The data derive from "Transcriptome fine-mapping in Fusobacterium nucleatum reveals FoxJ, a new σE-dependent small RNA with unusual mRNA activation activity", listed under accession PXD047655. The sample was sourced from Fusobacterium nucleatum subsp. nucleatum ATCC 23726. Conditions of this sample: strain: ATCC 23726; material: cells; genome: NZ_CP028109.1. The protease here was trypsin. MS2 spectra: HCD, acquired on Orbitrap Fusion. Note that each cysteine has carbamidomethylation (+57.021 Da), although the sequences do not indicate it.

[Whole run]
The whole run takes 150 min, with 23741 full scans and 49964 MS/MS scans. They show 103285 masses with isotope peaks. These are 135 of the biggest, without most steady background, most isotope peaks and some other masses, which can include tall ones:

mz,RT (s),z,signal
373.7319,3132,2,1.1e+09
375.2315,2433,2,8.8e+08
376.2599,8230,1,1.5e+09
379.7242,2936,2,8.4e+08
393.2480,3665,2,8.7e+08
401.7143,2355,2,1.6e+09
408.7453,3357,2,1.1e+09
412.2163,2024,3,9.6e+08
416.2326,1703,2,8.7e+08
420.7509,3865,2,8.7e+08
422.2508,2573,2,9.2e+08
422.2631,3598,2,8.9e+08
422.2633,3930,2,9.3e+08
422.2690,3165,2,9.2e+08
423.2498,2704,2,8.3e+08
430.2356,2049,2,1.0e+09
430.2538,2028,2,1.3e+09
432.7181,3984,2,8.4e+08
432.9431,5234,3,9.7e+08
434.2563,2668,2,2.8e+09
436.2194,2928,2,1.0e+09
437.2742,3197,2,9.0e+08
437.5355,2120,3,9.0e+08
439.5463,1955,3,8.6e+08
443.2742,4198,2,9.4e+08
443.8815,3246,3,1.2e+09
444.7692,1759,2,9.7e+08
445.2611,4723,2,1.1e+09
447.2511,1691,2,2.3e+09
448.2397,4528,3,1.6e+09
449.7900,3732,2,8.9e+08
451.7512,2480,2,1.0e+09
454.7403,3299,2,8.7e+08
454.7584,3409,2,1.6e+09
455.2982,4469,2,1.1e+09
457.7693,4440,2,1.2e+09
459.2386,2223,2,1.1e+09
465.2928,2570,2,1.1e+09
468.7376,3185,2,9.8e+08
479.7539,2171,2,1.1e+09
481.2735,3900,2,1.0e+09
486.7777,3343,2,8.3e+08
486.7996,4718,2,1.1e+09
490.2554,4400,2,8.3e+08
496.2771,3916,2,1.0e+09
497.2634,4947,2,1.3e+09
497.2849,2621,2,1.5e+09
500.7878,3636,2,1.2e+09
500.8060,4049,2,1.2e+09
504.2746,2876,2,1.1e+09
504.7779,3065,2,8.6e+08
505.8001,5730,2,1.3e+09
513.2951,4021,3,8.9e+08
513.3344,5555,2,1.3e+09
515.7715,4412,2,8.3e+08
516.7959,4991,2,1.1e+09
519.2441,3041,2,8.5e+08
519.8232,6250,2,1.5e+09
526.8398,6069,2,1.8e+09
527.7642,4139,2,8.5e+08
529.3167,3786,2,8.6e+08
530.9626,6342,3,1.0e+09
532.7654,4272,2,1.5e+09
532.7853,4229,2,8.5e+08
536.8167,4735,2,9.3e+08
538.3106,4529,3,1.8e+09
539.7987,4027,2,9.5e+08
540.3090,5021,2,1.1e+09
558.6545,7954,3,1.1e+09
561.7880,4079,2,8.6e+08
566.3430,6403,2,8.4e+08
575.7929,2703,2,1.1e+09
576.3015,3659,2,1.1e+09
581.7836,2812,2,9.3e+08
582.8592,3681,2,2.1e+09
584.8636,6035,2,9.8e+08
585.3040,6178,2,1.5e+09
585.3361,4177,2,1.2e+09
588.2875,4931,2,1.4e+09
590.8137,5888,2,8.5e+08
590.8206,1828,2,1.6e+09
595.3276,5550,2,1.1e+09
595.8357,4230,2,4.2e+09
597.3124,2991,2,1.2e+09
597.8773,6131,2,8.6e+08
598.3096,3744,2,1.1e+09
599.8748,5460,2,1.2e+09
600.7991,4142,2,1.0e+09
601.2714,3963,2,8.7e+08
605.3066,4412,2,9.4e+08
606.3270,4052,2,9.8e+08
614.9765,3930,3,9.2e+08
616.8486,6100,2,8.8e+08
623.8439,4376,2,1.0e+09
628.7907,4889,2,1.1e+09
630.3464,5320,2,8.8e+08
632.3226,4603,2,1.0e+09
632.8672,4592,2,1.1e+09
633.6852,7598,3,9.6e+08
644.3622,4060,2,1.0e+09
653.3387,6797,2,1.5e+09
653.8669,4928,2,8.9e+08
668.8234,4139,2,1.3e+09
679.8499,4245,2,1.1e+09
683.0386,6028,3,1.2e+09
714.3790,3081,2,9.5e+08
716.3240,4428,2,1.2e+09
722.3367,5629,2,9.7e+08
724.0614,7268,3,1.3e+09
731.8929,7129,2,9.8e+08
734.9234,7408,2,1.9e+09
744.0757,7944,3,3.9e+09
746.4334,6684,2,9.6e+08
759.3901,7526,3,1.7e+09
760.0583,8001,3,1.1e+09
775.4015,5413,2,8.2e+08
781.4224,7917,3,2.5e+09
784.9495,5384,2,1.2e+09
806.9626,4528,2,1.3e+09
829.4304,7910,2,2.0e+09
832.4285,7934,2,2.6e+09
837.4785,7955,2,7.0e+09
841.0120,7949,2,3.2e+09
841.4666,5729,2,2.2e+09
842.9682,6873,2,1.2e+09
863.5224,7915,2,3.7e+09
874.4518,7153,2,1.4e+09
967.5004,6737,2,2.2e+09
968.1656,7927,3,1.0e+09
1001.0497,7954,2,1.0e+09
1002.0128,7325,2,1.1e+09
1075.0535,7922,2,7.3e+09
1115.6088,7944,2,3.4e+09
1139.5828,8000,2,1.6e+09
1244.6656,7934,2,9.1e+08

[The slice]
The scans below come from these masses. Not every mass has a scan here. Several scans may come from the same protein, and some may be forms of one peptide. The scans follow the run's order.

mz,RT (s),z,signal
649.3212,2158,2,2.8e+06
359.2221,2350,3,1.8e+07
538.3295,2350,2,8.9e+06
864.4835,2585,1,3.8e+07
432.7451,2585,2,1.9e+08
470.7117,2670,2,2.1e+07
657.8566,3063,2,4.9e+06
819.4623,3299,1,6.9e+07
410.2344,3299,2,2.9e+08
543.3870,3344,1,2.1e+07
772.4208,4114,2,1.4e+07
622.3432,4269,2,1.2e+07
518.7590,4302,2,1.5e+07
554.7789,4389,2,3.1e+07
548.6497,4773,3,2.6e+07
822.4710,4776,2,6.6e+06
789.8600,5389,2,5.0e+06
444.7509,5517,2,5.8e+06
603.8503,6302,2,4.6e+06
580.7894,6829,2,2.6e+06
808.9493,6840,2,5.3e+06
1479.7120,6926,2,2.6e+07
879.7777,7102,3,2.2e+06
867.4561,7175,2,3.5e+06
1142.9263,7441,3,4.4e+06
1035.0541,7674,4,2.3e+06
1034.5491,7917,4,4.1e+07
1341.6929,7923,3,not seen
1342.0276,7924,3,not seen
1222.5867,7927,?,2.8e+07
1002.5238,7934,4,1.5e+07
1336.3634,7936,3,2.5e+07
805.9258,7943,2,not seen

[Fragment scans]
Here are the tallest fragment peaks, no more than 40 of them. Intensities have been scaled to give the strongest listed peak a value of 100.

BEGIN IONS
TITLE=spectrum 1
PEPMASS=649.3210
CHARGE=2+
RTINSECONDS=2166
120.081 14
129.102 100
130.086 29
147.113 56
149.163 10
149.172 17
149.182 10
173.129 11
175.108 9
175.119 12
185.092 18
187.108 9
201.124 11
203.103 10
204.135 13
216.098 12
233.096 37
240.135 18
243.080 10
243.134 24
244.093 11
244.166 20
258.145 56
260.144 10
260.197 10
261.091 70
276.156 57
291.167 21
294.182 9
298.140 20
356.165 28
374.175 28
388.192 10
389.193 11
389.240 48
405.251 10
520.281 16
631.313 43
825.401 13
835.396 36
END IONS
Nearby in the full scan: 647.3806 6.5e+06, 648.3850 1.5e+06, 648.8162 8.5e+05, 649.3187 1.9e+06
Best match: NETKEEYLSGK (prob. 0.99)
Protein: YibE/F-like protein (HMPREF0397_1231, D5RDE6)
Explained peaks:
* 129.102 = y1-H2O
* 130.086 = y1-NH3
* 147.113 = y1
* 187.108 = y2-NH3
* 204.135 = y2
* 216.098 = a2
* 244.093 = b2
* 291.167 = y3
* 825.401 = y7

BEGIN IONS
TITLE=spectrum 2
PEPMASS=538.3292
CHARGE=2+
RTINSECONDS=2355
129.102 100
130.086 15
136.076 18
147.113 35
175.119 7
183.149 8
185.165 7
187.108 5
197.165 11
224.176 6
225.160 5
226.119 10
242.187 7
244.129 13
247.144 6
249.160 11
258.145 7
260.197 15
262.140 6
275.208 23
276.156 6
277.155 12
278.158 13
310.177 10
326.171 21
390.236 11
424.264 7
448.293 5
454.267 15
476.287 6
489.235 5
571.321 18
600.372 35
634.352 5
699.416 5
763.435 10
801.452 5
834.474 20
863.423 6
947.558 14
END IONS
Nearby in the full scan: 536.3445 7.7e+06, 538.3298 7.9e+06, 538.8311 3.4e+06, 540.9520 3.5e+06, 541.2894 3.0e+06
Best match: KLAYPIDKK (prob. 0.99)
Protein: Small ribosomal subunit protein bS6 (rpsF, Q8RIE3)
Explained peaks:
* 129.102 = y1-H2O
* 130.086 = y1-NH3
* 136.076 = imm Y
* 147.113 = y1
* 224.176 = b2-H2O
* 225.160 = b2-NH3
* 242.187 = b2
* 275.208 = y2
* 326.171 = internal-PID
* 390.236 = y3
* 448.293 = a4
* 454.267 = internal-PIDK
* 476.287 = b4
* 489.235 = internal-YPID
* 600.372 = y5
* 763.435 = y6
* 801.452 = b7
* 834.474 = y7
* 947.558 = y8

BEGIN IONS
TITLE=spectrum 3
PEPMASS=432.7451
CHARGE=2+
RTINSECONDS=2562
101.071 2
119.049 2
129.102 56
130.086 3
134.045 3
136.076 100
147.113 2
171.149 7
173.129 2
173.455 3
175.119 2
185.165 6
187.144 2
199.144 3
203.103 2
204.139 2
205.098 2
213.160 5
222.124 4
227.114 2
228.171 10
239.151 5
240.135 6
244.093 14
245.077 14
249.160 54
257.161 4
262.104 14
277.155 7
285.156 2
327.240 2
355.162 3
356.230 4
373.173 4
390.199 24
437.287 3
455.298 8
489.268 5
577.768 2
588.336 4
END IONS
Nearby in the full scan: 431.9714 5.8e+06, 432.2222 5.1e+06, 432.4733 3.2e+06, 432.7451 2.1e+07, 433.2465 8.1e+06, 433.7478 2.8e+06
Best match: YIVVKQD (prob. 0.99)
Protein: Small ribosomal subunit protein bS6 (rpsF, Q8RIE3)
Explained peaks:
* 101.071 = imm Q
* 134.045 = y1
* 136.076 = imm Y
* 171.149 = internal-VV-CO
* 185.165 = internal-IV-CO
* 199.144 = internal-VV
* 213.160 = internal-IV
* 228.171 = internal-VK
* 244.093 = y2-H2O
* 245.077 = y2-NH3
* 249.160 = a2
* 257.161 = internal-KQ
* 262.104 = y2
* 277.155 = b2
* 327.240 = internal-VVK
* 356.230 = internal-VKQ
* 373.173 = y3-NH3
* 390.199 = y3
* 455.298 = internal-VVKQ
* 489.268 = y4
* 588.336 = y5

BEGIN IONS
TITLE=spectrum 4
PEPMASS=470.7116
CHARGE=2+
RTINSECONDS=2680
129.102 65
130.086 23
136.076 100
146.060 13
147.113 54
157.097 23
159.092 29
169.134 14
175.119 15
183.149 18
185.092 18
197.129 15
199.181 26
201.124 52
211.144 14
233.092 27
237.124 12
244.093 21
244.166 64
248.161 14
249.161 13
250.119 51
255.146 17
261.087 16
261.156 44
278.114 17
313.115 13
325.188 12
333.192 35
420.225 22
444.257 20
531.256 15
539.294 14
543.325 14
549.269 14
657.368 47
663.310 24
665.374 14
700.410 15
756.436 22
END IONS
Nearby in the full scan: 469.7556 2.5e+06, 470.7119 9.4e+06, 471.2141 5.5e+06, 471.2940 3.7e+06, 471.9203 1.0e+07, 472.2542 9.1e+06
Best match: NYNESWK (prob. 0.99)
Protein: Lipoprotein (HMPREF0397_1348, D5RDR3)
Explained peaks:
* 129.102 = y1-H2O
* 130.086 = y1-NH3
* 136.076 = imm Y
* 147.113 = y1
* 159.092 = imm W
* 250.119 = a2
* 261.087 = b2-NH3
* 278.114 = b2
* 333.192 = y2
* 420.225 = y3
* 531.256 = y4-H2O
* 549.269 = y4
* 663.310 = y5

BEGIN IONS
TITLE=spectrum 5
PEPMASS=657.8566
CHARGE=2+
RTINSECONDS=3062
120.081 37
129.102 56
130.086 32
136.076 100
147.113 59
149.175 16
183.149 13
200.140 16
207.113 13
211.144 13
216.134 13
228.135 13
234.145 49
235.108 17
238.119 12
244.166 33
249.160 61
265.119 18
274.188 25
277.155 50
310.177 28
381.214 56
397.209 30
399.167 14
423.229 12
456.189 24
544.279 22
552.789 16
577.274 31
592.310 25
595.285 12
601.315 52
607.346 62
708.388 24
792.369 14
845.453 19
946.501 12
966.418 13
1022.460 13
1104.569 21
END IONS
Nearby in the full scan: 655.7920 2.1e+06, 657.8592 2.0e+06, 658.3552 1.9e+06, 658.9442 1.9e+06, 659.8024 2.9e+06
Best match: IPSATHTPISYK (prob. 0.99)
Protein: Divergent AAA domain protein (HMPREF0397_1931, D5RFE6)
Explained peaks:
* 129.102 = y1-H2O
* 130.086 = y1-NH3
* 136.076 = imm Y
* 147.113 = y1
* 183.149 = a2
* 211.144 = b2
* 310.177 = y2
* 397.209 = y3
* 423.229 = y7(2+)
* 544.279 = y10-NH3(2+)
* 552.789 = y10(2+)
* 592.310 = y11-H2O(2+)
* 595.285 = internal-PSATHT
* 601.315 = y11(2+)
* 607.346 = y5
* 708.388 = y6
* 845.453 = y7
* 946.501 = y8
* 1104.569 = y10

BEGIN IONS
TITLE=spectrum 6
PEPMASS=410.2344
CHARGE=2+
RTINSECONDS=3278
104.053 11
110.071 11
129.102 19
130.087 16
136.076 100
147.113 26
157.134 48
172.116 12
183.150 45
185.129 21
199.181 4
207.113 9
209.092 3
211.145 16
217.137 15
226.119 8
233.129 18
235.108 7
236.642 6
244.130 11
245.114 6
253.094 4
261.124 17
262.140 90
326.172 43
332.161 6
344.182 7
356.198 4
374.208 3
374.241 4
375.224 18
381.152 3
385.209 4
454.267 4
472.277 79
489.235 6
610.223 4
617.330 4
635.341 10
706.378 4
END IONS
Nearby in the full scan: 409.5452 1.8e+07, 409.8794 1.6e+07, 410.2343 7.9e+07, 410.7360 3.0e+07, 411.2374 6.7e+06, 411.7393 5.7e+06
Best match: LAYPIDK (prob. 0.99)
Protein: Small ribosomal subunit protein bS6 (rpsF, Q8RIE3)
Explained peaks:
* 129.102 = y1-H2O
* 130.087 = y1-NH3
* 136.076 = imm Y
* 147.113 = y1
* 157.134 = a2
* 183.150 = internal-PI-CO
* 185.129 = b2
* 207.113 = internal-AY-CO
* 211.145 = internal-PI
* 233.129 = internal-YP-CO
* 235.108 = internal-AY
* 236.642 = y4(2+)
* 244.130 = y2-H2O
* 245.114 = y2-NH3
* 261.124 = internal-YP
* 262.140 = y2
* 326.172 = internal-PID
* 332.161 = internal-AYP
* 374.208 = internal-YPI
* 375.224 = y3
* 454.267 = y4-H2O
* 472.277 = y4
* 489.235 = internal-YPID
* 617.330 = y5-H2O
* 635.341 = y5
* 706.378 = y6

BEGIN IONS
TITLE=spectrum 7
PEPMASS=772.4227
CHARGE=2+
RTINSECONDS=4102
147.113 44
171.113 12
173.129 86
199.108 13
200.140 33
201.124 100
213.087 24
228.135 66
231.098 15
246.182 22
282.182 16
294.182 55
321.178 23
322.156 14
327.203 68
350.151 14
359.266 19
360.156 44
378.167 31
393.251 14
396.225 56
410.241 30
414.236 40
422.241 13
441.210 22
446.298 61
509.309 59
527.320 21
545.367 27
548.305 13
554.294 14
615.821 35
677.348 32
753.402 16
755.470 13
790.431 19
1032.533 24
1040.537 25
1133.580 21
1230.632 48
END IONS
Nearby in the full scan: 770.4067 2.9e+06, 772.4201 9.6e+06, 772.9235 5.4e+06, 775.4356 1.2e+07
Best match: TVLPTNQIEQVSSK (prob. 0.99)
Protein: Carbamoyl phosphate synthase small chain (carA, Q8RG87)
Explained peaks:
* 147.113 = y1
* 173.129 = a2
* 201.124 = b2
* 321.178 = y3
* 393.251 = b4-H2O
* 441.210 = internal-PTNQ
* 548.305 = y5
* 554.294 = internal-PTNQI
* 615.821 = y11(2+)
* 677.348 = y6
* 790.431 = y7
* 1032.533 = y9
* 1133.580 = y10
* 1230.632 = y11

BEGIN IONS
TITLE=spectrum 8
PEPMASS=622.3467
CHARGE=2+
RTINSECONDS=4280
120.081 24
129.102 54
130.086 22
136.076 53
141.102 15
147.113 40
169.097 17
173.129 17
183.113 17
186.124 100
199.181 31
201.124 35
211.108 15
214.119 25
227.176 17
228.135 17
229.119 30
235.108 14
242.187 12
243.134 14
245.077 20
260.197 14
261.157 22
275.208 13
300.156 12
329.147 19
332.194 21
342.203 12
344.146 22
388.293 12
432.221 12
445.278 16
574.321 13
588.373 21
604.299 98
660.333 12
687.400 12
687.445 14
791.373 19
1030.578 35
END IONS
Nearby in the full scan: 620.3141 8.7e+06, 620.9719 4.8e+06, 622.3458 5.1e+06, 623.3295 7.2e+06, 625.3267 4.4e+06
Best match: NVDEVVAELKK (prob. 0.99)
Protein: Carbamoyl phosphate synthase small chain (carA, Q8RG87)
Explained peaks:
* 129.102 = y1-H2O
* 130.086 = y1-NH3
* 147.113 = y1
* 186.124 = a2
* 214.119 = b2
* 275.208 = y2
* 300.156 = internal-VAE
* 329.147 = b3
* 344.146 = internal-VDE
* 388.293 = y3
* 588.373 = y5
* 687.445 = y6
* 1030.578 = y9
Probable second peptide in the scan: INNDVLEIANK [z=2] - b2 228.135, y2 261.157, y3 332.194, y4 445.278, y5 574.321, y6 687.400

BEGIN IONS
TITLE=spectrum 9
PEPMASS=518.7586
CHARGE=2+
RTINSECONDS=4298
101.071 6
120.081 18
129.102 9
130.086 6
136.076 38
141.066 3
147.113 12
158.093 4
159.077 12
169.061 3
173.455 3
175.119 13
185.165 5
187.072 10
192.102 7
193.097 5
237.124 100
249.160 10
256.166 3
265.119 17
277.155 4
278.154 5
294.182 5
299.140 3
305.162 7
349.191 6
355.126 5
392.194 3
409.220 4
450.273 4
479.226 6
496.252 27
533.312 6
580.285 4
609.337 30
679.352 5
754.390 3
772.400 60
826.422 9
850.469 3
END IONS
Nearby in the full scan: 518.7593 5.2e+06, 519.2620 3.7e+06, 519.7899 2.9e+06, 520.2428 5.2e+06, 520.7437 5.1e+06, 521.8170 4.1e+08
Best match: TYYISSFR (prob. 0.99)
Protein: Lipoprotein (HMPREF0397_1348, D5RDR3)
Explained peaks:
* 120.081 = imm F
* 136.076 = imm Y
* 158.093 = y1-NH3
* 175.119 = y1
* 237.124 = a2
* 249.160 = internal-YI-CO
* 265.119 = b2
* 277.155 = internal-YI
* 305.162 = y2-NH3
* 392.194 = y3-NH3
* 409.220 = y3
* 479.226 = y4-NH3
* 496.252 = y4
* 609.337 = y5
* 754.390 = y6-H2O
* 772.400 = y6

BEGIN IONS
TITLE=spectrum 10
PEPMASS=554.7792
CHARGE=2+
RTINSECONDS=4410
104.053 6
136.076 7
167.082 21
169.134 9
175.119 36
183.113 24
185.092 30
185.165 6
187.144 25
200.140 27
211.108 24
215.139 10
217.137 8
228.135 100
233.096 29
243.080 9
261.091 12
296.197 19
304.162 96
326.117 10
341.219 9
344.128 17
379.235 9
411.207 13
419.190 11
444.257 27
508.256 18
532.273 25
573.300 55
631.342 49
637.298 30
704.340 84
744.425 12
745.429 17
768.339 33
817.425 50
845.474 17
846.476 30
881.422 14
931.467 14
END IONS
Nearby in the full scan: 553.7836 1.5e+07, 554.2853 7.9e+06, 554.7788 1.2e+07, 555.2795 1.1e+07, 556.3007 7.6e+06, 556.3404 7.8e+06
Best match: LNIMESVM[+15.9949]R (prob. 0.99)
Protein: Small ribosomal subunit protein bS6 (rpsF, Q8RIE3)
Explained peaks:
* 104.053 = imm M
* 175.119 = y1
* 200.140 = a2
* 211.108 = b2-NH3
* 228.135 = b2
* 341.219 = b3
* 444.257 = y4-CH4SO
* 508.256 = y4
* 573.300 = y5-CH4SO
* 637.298 = y5
* 704.340 = y6-CH4SO
* 768.339 = y6
* 817.425 = y7-CH4SO
* 881.422 = y7
* 931.467 = y8-CH4SO
Probable second peptide in the scan: EMTIVLDER [z=2] - b2 261.091, y2 304.162, y3 419.190, y4 532.273, y5 631.342, y6 744.425, y7 845.474

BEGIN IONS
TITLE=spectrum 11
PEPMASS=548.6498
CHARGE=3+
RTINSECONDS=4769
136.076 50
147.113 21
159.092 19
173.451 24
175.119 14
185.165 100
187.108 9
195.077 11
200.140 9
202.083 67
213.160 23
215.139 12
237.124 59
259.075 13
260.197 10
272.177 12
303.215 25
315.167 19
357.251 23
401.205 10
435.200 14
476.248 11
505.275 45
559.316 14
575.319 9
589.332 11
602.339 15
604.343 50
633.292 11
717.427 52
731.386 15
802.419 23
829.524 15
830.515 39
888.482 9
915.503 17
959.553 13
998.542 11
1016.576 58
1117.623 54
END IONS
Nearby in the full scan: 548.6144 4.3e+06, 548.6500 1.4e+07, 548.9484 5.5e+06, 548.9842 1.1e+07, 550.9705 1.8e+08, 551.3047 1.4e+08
Best match: LVSNLTGEILVSDRK (prob. 0.99)
Protein: Lipoprotein (HMPREF0397_1348, D5RDR3)
Explained peaks:
* 147.113 = y1
* 185.165 = a2
* 187.108 = internal-VS
* 202.083 = internal-SN
* 213.160 = b2
* 215.139 = internal-LT
* 303.215 = y2
* 315.167 = internal-SNL
* 401.205 = internal-LTGE
* 505.275 = y4
* 559.316 = y10(2+)
* 604.343 = y5
* 717.427 = y6
* 830.515 = y7
* 959.553 = y8
* 1016.576 = y9
* 1117.623 = y10

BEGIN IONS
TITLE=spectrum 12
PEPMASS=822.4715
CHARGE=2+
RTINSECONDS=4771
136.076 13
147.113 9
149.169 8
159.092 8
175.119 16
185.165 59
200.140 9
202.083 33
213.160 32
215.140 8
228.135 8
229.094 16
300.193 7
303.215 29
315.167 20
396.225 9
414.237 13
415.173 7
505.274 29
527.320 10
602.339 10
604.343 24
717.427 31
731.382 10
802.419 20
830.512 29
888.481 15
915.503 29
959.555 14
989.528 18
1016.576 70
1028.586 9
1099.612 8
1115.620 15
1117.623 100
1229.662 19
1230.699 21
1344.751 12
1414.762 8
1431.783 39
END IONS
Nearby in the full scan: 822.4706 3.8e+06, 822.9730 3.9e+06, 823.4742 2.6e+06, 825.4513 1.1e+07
Same neutral mass as scan 11, in a different charge state and at about the same time. Shared peaks include that scan's y2, y4, y5, y6, y7, y8, y9 and y10.
Best match: LVSNLTGEILVSDRK (prob. 0.99)
Protein: Lipoprotein (HMPREF0397_1348, D5RDR3)
Explained peaks:
* 147.113 = y1
* 185.165 = a2
* 200.140 = internal-NL-CO
* 202.083 = internal-SN
* 213.160 = b2
* 215.140 = internal-LT
* 228.135 = internal-NL
* 300.193 = b3
* 303.215 = y2
* 315.167 = internal-SNL
* 396.225 = b4-H2O
* 414.237 = b4
* 505.274 = y4
* 527.320 = b5
* 604.343 = y5
* 717.427 = y6
* 830.512 = y7
* 959.555 = y8
* 1016.576 = y9
* 1099.612 = y10-H2O
* 1117.623 = y10
* 1230.699 = y11
* 1344.751 = y12
* 1414.762 = y13-NH3
* 1431.783 = y13
Probable second peptide in the scan: NNWNSILAEANNKR [z=2] - y1 175.119, b2 229.094, b3 415.173, y5 602.339, y6 731.382, y7 802.419, y8 915.503, y9 1028.586, y10 1115.620, y11 1229.662

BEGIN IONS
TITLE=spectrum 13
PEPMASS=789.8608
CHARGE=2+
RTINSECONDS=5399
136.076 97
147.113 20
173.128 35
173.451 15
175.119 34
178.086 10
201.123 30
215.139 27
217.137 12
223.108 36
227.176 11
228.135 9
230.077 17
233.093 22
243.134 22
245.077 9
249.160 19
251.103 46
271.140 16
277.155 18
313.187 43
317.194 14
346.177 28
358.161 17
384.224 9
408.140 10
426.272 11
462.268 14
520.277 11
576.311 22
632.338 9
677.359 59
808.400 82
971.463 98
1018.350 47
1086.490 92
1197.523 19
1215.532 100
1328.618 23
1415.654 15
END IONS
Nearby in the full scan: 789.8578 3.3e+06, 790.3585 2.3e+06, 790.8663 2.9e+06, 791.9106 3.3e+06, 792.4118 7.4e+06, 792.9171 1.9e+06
Best match: YSIEDYMTNSSLR (prob. 0.99)
Protein: Divergent AAA domain protein (HMPREF0397_1931, D5RFE6)
Explained peaks:
* 136.076 = imm Y
* 173.128 = internal-SI-CO
* 175.119 = y1
* 201.123 = internal-SI
* 215.139 = internal-IE-CO
* 223.108 = a2
* 233.093 = b2-H2O
* 243.134 = internal-IE
* 245.077 = internal-ED
* 251.103 = b2
* 346.177 = b3-H2O
* 358.161 = internal-IED
* 408.140 = internal-EDY
* 462.268 = y4
* 576.311 = y5
* 677.359 = y6
* 808.400 = y7
* 971.463 = y8
* 1086.490 = y9
* 1197.523 = y10-H2O
* 1215.532 = y10
* 1328.618 = y11
* 1415.654 = y12

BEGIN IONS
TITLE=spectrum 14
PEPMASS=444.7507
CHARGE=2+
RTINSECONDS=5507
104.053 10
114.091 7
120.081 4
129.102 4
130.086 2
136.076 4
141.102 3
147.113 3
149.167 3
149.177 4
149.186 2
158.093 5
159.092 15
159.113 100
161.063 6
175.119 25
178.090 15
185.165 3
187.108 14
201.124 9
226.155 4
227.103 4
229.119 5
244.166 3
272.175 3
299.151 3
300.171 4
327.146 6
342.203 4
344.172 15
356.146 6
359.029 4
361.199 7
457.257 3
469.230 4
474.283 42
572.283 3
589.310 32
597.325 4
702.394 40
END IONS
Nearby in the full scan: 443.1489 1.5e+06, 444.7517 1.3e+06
Best match: SVIDLWR (prob. 0.99)
Protein: Divergent AAA domain protein (HMPREF0397_1931, D5RFE6)
Explained peaks:
* 158.093 = y1-NH3
* 159.092 = imm W
* 159.113 = a2
* 175.119 = y1
* 187.108 = b2
* 201.124 = internal-ID-CO
* 229.119 = internal-ID
* 272.175 = internal-LW-CO
* 300.171 = internal-LW
* 342.203 = internal-IDL
* 344.172 = y2-NH3
* 361.199 = y2
* 457.257 = y3-NH3
* 474.283 = y3
* 572.283 = y4-NH3
* 589.310 = y4
* 702.394 = y5

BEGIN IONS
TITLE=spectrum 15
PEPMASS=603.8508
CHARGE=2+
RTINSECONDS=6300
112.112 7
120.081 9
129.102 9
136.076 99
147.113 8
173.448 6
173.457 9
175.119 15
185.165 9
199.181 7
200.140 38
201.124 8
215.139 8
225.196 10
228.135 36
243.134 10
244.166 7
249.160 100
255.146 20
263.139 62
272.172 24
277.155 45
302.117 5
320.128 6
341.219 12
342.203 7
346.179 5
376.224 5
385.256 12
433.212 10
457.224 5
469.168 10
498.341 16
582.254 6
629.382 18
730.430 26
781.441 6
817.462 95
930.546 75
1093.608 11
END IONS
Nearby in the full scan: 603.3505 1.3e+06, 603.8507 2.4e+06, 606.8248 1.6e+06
Best match: LYISTMLLPR (prob. 0.99)
Protein: Divergent AAA domain protein (HMPREF0397_1931, D5RFE6)
Explained peaks:
* 136.076 = imm Y
* 175.119 = y1
* 201.124 = internal-IS
* 249.160 = a2
* 255.146 = y2-NH3
* 272.172 = y2
* 277.155 = b2
* 302.117 = internal-STM-H2O
* 320.128 = internal-STM
* 346.179 = internal-TML
* 385.256 = y3
* 433.212 = internal-ISTM
* 498.341 = y4
* 629.382 = y5
* 730.430 = y6
* 817.462 = y7
* 930.546 = y8
* 1093.608 = y9

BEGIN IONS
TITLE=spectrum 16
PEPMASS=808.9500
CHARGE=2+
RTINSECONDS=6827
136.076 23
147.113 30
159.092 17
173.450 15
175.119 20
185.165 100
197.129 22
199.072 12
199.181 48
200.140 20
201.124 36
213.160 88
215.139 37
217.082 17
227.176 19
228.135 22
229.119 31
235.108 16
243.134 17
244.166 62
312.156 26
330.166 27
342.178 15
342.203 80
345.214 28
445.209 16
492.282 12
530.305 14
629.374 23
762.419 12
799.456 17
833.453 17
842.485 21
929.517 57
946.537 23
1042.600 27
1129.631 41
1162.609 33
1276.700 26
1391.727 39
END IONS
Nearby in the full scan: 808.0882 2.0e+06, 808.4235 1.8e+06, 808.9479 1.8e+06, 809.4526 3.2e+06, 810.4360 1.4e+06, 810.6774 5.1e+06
Best match: IVEISELNNLFTPK (prob. 0.99)
Protein: Divergent AAA domain protein (HMPREF0397_1931, D5RFE6)
Explained peaks:
* 147.113 = y1
* 185.165 = a2
* 199.072 = internal-SE-H2O
* 200.140 = internal-LN-CO
* 201.124 = internal-IS
* 213.160 = b2
* 215.139 = internal-EI-CO
* 217.082 = internal-SE
* 228.135 = internal-LN
* 229.119 = internal-VE
* 243.134 = internal-EI
* 244.166 = y2
* 312.156 = internal-EIS-H2O
* 330.166 = internal-EIS
* 342.178 = internal-LNN
* 342.203 = b3
* 345.214 = y3
* 492.282 = y4
* 833.453 = y7
* 929.517 = y8-NH3
* 946.537 = y8
* 1162.609 = y10
Probable second peptide in the scan: IIDFSLSNVVNAGIR [z=2] - y1 175.119, b2 227.176, y5 530.305, y6 629.374, y8 842.485, y10 1042.600, y11 1129.631, y12 1276.700, y13 1391.727

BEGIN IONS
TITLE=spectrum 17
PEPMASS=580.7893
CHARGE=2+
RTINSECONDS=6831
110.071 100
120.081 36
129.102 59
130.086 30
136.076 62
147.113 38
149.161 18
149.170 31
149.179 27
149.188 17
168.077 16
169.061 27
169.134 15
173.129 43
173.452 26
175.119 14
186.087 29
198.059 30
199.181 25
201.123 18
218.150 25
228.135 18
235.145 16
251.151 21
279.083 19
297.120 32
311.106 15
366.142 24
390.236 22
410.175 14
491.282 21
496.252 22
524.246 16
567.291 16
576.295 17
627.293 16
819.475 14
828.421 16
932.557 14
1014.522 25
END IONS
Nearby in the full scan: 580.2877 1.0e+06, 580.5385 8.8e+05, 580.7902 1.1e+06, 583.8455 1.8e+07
Best match: no peptide assigned

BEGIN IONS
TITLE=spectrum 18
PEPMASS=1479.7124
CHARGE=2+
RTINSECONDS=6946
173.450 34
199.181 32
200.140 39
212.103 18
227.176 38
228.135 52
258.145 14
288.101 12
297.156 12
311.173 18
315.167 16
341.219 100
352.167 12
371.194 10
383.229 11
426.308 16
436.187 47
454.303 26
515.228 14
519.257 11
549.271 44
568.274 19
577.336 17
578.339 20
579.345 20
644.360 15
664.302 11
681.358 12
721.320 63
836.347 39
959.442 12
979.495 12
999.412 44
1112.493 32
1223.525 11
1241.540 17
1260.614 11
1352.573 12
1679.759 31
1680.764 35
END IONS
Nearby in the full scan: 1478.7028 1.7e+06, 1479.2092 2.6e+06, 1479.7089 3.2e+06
Best match: not identified
A peptide near this m/z would explain some peaks: IINISSMYGINAPNVQELYDGDLCEK [z=2] - b2 227.176, b3 341.219, y3 436.187, b4 454.303, y4 549.271, y5 664.302, y6 721.320, y7 836.347, b9 979.495, y8 999.412, y9 1112.493, y10 1241.540, y14 1679.759

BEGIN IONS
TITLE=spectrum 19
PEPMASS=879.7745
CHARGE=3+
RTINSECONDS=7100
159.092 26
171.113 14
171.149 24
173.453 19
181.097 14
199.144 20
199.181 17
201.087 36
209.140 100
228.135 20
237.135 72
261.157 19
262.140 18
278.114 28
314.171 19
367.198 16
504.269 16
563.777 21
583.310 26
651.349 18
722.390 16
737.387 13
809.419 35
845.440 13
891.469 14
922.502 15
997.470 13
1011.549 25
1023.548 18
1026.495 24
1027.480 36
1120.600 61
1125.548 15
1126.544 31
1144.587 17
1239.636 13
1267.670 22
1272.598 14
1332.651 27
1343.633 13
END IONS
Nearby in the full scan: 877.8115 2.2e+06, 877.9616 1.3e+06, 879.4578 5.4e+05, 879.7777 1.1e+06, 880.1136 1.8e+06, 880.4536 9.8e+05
Best match: HVPVKEEIYQAAFQEMFDTINK (prob. 0.90)
Protein: Lipoprotein (HMPREF0397_1348, D5RDR3)
Explained peaks:
* 209.140 = a2
* 237.135 = b2
* 261.157 = y2
* 583.310 = internal-PVKEE
* 737.387 = y6
* 997.470 = y8
* 1272.598 = y10
* 1343.633 = y11
Probable second peptide in the scan: EALLGMDALNQVEIDK [z=2] - b2 201.087, y2 262.140, b3 314.171, y4 504.269, y7 845.440, y10 1144.587, y12 1332.651

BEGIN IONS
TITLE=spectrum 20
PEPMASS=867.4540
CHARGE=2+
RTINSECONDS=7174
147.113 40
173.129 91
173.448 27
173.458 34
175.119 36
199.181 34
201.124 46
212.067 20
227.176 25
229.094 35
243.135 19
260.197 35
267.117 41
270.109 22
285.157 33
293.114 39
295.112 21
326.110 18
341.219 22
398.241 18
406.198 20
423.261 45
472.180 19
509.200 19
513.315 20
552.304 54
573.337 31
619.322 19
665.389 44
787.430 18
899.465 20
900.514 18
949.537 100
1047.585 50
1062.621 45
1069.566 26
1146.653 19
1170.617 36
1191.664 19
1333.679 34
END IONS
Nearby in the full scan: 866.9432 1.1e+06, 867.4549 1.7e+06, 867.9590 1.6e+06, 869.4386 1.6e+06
Best match: SLNNNEIGNIIEYLK (prob. 0.99)
Protein: Divergent AAA domain protein (HMPREF0397_1931, D5RFE6)
Explained peaks:
* 147.113 = y1
* 173.129 = a2
* 201.124 = b2
* 260.197 = y2
* 285.157 = internal-IGN
* 341.219 = internal-NII
* 398.241 = internal-IGNI
* 406.198 = internal-IEY
* 423.261 = y3
* 472.180 = internal-NNNE
* 552.304 = y4
* 665.389 = y5
* 949.537 = y8
* 1062.621 = y9
* 1191.664 = y10

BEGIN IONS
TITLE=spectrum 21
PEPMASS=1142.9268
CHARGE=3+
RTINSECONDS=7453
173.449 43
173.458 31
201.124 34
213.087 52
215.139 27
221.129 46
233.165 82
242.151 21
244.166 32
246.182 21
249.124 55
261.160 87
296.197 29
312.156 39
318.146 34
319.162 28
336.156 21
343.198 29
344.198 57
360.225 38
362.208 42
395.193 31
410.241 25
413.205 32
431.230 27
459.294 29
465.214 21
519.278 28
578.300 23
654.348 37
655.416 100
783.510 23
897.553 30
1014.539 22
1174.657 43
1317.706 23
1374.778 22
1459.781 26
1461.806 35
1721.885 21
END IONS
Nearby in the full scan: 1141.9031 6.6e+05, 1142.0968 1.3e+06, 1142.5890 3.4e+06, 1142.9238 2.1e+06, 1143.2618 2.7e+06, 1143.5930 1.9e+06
Best match: IFTFSIDNPDVTLQIEMSSINYNKPVVNVK via the M+1 peak (prob. 0.75); else IFTFSIDN[+0.9840]PDVTLQIEMSSINYNKPVVNVK (prob. 0.10)
Protein: Lipoprotein (HMPREF0397_1348, D5RDR3)
Explained peaks (top candidate):
* 201.124 = internal-SI
* 213.087 = internal-PD
* 215.139 = internal-TL
* 221.129 = internal-FT-CO
* 233.165 = a2
* 242.151 = internal-LQ
* 246.182 = y2
* 249.124 = internal-FT
* 261.160 = b2
* 296.197 = internal-PVV
* 312.156 = internal-PDV
* 318.146 = internal-TFS-H2O
* 336.156 = internal-TFS
* 343.198 = y3-NH3
* 344.198 = b3-H2O
* 360.225 = y3
* 362.208 = b3
* 410.241 = internal-PVVN
* 413.205 = internal-PDVT
* 459.294 = y4
* 578.300 = b5-H2O
* 654.348 = internal-PDVTLQ
* 655.416 = y6
* 783.510 = y7
* 897.553 = y8
* 1174.657 = y10
* 1374.778 = y12
* 1461.806 = y13
* 1721.885 = y15

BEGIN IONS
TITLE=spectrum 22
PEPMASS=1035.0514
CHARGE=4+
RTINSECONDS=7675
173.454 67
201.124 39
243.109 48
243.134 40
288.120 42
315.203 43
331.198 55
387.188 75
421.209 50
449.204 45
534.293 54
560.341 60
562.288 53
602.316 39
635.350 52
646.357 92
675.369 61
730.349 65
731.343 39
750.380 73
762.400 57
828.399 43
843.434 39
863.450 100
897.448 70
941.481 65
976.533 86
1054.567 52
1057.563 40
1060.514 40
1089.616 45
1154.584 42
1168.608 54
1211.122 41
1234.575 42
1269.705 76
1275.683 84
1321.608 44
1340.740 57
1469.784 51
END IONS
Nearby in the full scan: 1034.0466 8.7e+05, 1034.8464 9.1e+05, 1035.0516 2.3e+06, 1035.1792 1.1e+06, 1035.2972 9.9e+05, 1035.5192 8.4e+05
Best match: KYEIMYIINPTVLEEGREELVNQVNALLTSN[+0.9840]GATIAK via the M+2 peak (prob. 0.90)
Protein: Small ribosomal subunit protein bS6 (rpsF, Q8RIE3)
Explained peaks:
* 201.124 = y2-NH3
* 421.209 = b3
* 534.293 = b4
* 560.341 = y6
* 675.369 = y7
* 762.400 = y8
* 828.399 = b6
* 863.450 = y9
* 941.481 = b7
* 976.533 = y10
* 1054.567 = b8
* 1089.616 = y11
* 1154.584 = b19(2+)
* 1168.608 = b9
* 1211.122 = b20(2+)

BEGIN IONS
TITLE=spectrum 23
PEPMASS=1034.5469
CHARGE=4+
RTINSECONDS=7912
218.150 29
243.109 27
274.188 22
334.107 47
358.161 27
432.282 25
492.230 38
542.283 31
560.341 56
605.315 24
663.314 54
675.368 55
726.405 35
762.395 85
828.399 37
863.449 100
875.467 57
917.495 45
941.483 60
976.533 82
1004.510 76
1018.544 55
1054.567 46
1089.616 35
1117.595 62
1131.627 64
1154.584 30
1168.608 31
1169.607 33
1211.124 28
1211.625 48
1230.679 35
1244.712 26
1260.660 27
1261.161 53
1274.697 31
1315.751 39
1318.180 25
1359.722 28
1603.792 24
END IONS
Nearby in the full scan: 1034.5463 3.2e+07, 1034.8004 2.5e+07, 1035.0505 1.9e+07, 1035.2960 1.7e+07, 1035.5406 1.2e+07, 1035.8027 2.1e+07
Best match: KYEIMYIINPTVLEEGREELVNQVNALLTSN[+0.9840]GATIAK (prob. 0.90)
Protein: Small ribosomal subunit protein bS6 (rpsF, Q8RIE3)
Explained peaks:
* 218.150 = y2
* 243.109 = internal-NQ
* 432.282 = y4
* 560.341 = y6
* 675.368 = y7
* 762.395 = y8
* 828.399 = b6
* 863.449 = y9
* 941.483 = b7
* 976.533 = y10
* 1054.567 = b8
* 1089.616 = y11
* 1154.584 = b19(2+)
* 1168.608 = b9
* 1169.607 = b9 M+1
* 1211.124 = b20(2+)
* 1211.625 = b32(3+)
* 1260.660 = b21(2+)
* 1261.161 = b21(2+) M+1
* 1274.697 = y13

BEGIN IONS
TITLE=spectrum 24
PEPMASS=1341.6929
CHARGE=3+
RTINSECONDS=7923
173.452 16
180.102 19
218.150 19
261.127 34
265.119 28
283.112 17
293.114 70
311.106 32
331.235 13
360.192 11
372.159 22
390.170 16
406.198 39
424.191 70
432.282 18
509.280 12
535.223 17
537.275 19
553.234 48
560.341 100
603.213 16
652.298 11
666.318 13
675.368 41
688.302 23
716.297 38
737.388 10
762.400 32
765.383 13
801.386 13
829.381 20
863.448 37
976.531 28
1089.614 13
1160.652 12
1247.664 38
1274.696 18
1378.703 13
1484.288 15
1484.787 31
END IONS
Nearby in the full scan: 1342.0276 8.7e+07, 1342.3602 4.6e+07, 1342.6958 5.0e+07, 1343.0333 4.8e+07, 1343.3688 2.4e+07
Relative to scan 23, the neutral mass is about 112.10 Da lighter. Recurring here: scan 23's y4, y6, y7, y8, y9, y10, y11 and y13. Shifted by that mass: scan 23's b6 to 716.297 (b5 here), b7 to 829.381 (b6 here).
Best match: YEIM[+15.9949]YIINPTVLEEGREELVNQVNALLTSN[+0.9840]GATIAK (prob. 0.90)
Protein: Small ribosomal subunit protein bS6 (rpsF, Q8RIE3)
Explained peaks:
* 218.150 = y2
* 261.127 = internal-IM[+15.9949]
* 265.119 = a2
* 283.112 = internal-M[+15.9949]Y-CO
* 293.114 = b2
* 311.106 = internal-M[+15.9949]Y
* 331.235 = y3
* 372.159 = internal-EIM[+15.9949]-H2O
* 390.170 = internal-EIM[+15.9949]
* 406.198 = b3
* 424.191 = internal-IM[+15.9949]Y
* 432.282 = y4
* 535.223 = b4-H2O
* 537.275 = internal-IM[+15.9949]YI
* 553.234 = b4
* 560.341 = y6
* 652.298 = b5-CH4SO
* 675.368 = y7
* 688.302 = a5
* 716.297 = b5
* 762.400 = y8
* 765.383 = b6-CH4SO
* 801.386 = a6
* 829.381 = b6
* 863.448 = y9
* 976.531 = y10
* 1089.614 = y11
* 1160.652 = y12
* 1274.696 = y13
* 1484.288 = y28(2+)
* 1484.787 = y15-NH3

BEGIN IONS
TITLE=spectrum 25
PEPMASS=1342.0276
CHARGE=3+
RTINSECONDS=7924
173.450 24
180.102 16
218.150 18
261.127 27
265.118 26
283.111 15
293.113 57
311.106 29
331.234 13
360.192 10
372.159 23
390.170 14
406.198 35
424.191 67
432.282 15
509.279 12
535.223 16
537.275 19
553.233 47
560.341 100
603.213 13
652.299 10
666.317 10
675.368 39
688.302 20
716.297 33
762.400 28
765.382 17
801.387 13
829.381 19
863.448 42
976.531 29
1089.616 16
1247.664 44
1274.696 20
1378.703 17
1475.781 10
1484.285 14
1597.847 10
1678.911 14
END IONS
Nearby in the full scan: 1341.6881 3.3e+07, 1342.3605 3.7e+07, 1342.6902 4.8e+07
Best match: YEIM[+15.9949]YIINPTVLEEGREELVNQVNALLTSN[+0.9840]GATIAK via the M+1 peak (prob. 0.90)
Protein: Small ribosomal subunit protein bS6 (rpsF, Q8RIE3)
Explained peaks:
* 218.150 = y2
* 261.127 = internal-IM[+15.9949]
* 265.118 = a2
* 283.111 = internal-M[+15.9949]Y-CO
* 293.113 = b2
* 311.106 = internal-M[+15.9949]Y
* 331.234 = y3
* 372.159 = internal-EIM[+15.9949]-H2O
* 390.170 = internal-EIM[+15.9949]
* 406.198 = b3
* 424.191 = internal-IM[+15.9949]Y
* 432.282 = y4
* 535.223 = b4-H2O
* 537.275 = internal-IM[+15.9949]YI
* 553.233 = b4
* 560.341 = y6
* 652.299 = b5-CH4SO
* 675.368 = y7
* 688.302 = a5
* 716.297 = b5
* 762.400 = y8
* 765.382 = b6-CH4SO
* 801.387 = a6
* 829.381 = b6
* 863.448 = y9
* 976.531 = y10
* 1089.616 = y11
* 1274.696 = y13
* 1475.781 = y28-NH3(2+)
* 1484.285 = y28(2+)
* 1597.847 = y30(2+)

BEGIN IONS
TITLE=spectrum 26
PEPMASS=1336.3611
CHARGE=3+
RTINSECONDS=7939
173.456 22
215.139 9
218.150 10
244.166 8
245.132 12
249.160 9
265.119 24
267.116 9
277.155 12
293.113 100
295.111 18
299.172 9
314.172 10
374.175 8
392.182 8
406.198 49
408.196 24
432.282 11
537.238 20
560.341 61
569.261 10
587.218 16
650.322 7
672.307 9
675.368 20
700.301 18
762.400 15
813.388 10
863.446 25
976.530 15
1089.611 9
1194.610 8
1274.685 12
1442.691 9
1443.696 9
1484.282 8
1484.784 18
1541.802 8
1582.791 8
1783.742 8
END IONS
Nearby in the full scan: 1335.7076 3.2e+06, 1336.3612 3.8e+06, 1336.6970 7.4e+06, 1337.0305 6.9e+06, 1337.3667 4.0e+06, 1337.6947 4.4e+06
Relative to scan 24, the neutral mass is about 16.00 Da lighter. Recurring here: scan 24's y6, y7, y8, y9, y10, y11, y13 and y28(2+). Moved by the same mass: scan 24's b4 to 537.238, b5 to 700.301, b6 to 813.388.
Best match: YEIMYIINPTVLEEGREELVNQVNALLTSN[+0.9840]GATIAK (prob. 0.90)
Protein: Small ribosomal subunit protein bS6 (rpsF, Q8RIE3)
Explained peaks:
* 215.139 = internal-LT
* 218.150 = y2
* 245.132 = internal-IM
* 249.160 = internal-YI-CO
* 265.119 = a2
* 267.116 = internal-MY-CO
* 277.155 = internal-YI
* 293.113 = b2
* 295.111 = internal-MY
* 299.172 = internal-NAL
* 374.175 = internal-EIM
* 406.198 = b3
* 408.196 = internal-IMY
* 432.282 = y4
* 537.238 = b4
* 560.341 = y6
* 672.307 = a5
* 675.368 = y7
* 700.301 = b5
* 762.400 = y8
* 813.388 = b6
* 863.446 = y9
* 976.530 = y10
* 1089.611 = y11
* 1274.685 = y13
* 1484.282 = y28(2+)
* 1484.784 = y15-NH3

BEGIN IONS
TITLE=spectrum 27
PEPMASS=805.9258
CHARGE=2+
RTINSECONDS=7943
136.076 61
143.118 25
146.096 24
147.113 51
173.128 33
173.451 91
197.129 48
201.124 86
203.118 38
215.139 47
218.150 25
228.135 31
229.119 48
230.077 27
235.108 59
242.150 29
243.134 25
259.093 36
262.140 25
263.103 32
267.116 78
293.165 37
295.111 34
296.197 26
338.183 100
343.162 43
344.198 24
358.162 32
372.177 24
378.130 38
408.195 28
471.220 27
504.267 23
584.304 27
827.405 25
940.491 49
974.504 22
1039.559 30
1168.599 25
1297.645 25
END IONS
Best match: LTVEEVLNFLDYR (prob. 0.99)
Protein: Divergent AAA domain protein (HMPREF0397_1931, D5RFE6)
Explained peaks:
* 136.076 = imm Y
* 197.129 = b2-H2O
* 215.139 = b2
* 296.197 = b3-H2O
* 338.183 = y2
* 358.162 = internal-VEE
* 827.405 = y6
* 940.491 = y7
* 1039.559 = y8
* 1168.599 = y9
* 1297.645 = y10

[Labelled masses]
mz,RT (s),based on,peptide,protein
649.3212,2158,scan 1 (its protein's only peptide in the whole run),NETKEEYLSGK,YibE/F-like protein (D5RDE6) (rests on one peptide)
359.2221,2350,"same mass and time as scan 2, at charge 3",KLAYPIDKK,rpsF
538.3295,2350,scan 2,KLAYPIDKK,rpsF
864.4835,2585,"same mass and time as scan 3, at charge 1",YIVVKQD,rpsF
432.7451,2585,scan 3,YIVVKQD,rpsF
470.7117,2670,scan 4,NYNESWK,Lipoprotein (D5RDR3)
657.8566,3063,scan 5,IPSATHTPISYK,Divergent AAA domain protein (D5RFE6)
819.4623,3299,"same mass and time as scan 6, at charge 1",LAYPIDK,rpsF
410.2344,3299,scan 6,LAYPIDK,rpsF
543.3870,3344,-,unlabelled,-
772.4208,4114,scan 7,TVLPTNQIEQVSSK,carA
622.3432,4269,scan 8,NVDEVVAELKK,carA
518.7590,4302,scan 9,TYYISSFR,Lipoprotein (D5RDR3)
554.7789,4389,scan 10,LNIMESVM[+15.9949]R,rpsF
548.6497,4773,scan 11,LVSNLTGEILVSDRK,Lipoprotein (D5RDR3)
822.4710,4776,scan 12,LVSNLTGEILVSDRK,Lipoprotein (D5RDR3)
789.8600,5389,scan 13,YSIEDYMTNSSLR,Divergent AAA domain protein (D5RFE6)
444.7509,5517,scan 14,SVIDLWR,Divergent AAA domain protein (D5RFE6)
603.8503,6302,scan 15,LYISTMLLPR,Divergent AAA domain protein (D5RFE6)
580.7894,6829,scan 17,unlabelled,-
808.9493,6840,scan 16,IVEISELNNLFTPK,Divergent AAA domain protein (D5RFE6)
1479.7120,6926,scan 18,unlabelled,-
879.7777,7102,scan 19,HVPVKEEIYQAAFQEMFDTINK,Lipoprotein (D5RDR3)
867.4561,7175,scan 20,SLNNNEIGNIIEYLK,Divergent AAA domain protein (D5RFE6)
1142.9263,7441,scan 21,IFTFSIDNPDVTLQIEMSSINYNKPVVNVK via the M+1 peak (uncertain),Lipoprotein (D5RDR3)
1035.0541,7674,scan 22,KYEIMYIINPTVLEEGREELVNQVNALLTSN[+0.9840]GATIAK via the M+2 peak,rpsF
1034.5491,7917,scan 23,KYEIMYIINPTVLEEGREELVNQVNALLTSN[+0.9840]GATIAK,rpsF
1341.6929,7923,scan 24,YEIM[+15.9949]YIINPTVLEEGREELVNQVNALLTSN[+0.9840]GATIAK,rpsF
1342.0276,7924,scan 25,YEIM[+15.9949]YIINPTVLEEGREELVNQVNALLTSN[+0.9840]GATIAK via the M+1 peak,rpsF
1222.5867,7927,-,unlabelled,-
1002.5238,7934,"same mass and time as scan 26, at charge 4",YEIMYIINPTVLEEGREELVNQVNALLTSN[+0.9840]GATIAK,rpsF
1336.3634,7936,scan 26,YEIMYIINPTVLEEGREELVNQVNALLTSN[+0.9840]GATIAK,rpsF
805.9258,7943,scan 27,LTVEEVLNFLDYR,Divergent AAA domain protein (D5RFE6)

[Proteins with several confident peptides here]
- Scans 2, 3, 6, 10, 22, 23, 24, 25 and 26: 6 peptides of Small ribosomal subunit protein bS6 (rpsF, Q8RIE3). These scans cover residues 3-39, 47-55 and 79-94 of its 94 residues.
- Scans 4, 9, 11, 12, 19 and 21: 5 peptides of Lipoprotein (HMPREF0397_1348, D5RDR3). These scans cover residues 145-174, 217-231, 236-250 and 265-286 of its 295 residues.
- Scans 5, 13, 14, 15, 16, 20 and 27: 7 peptides of Divergent AAA domain protein (HMPREF0397_1931, D5RFE6). These scans cover residues 2-16, 89-98, 119-130, 172-184, 341-347, 379-392 and 430-442 of its 484 residues.
- Scans 7 and 8: 2 peptides of Carbamoyl phosphate synthase small chain (carA, Q8RG87). These scans cover residues 137-161 of its 358 residues.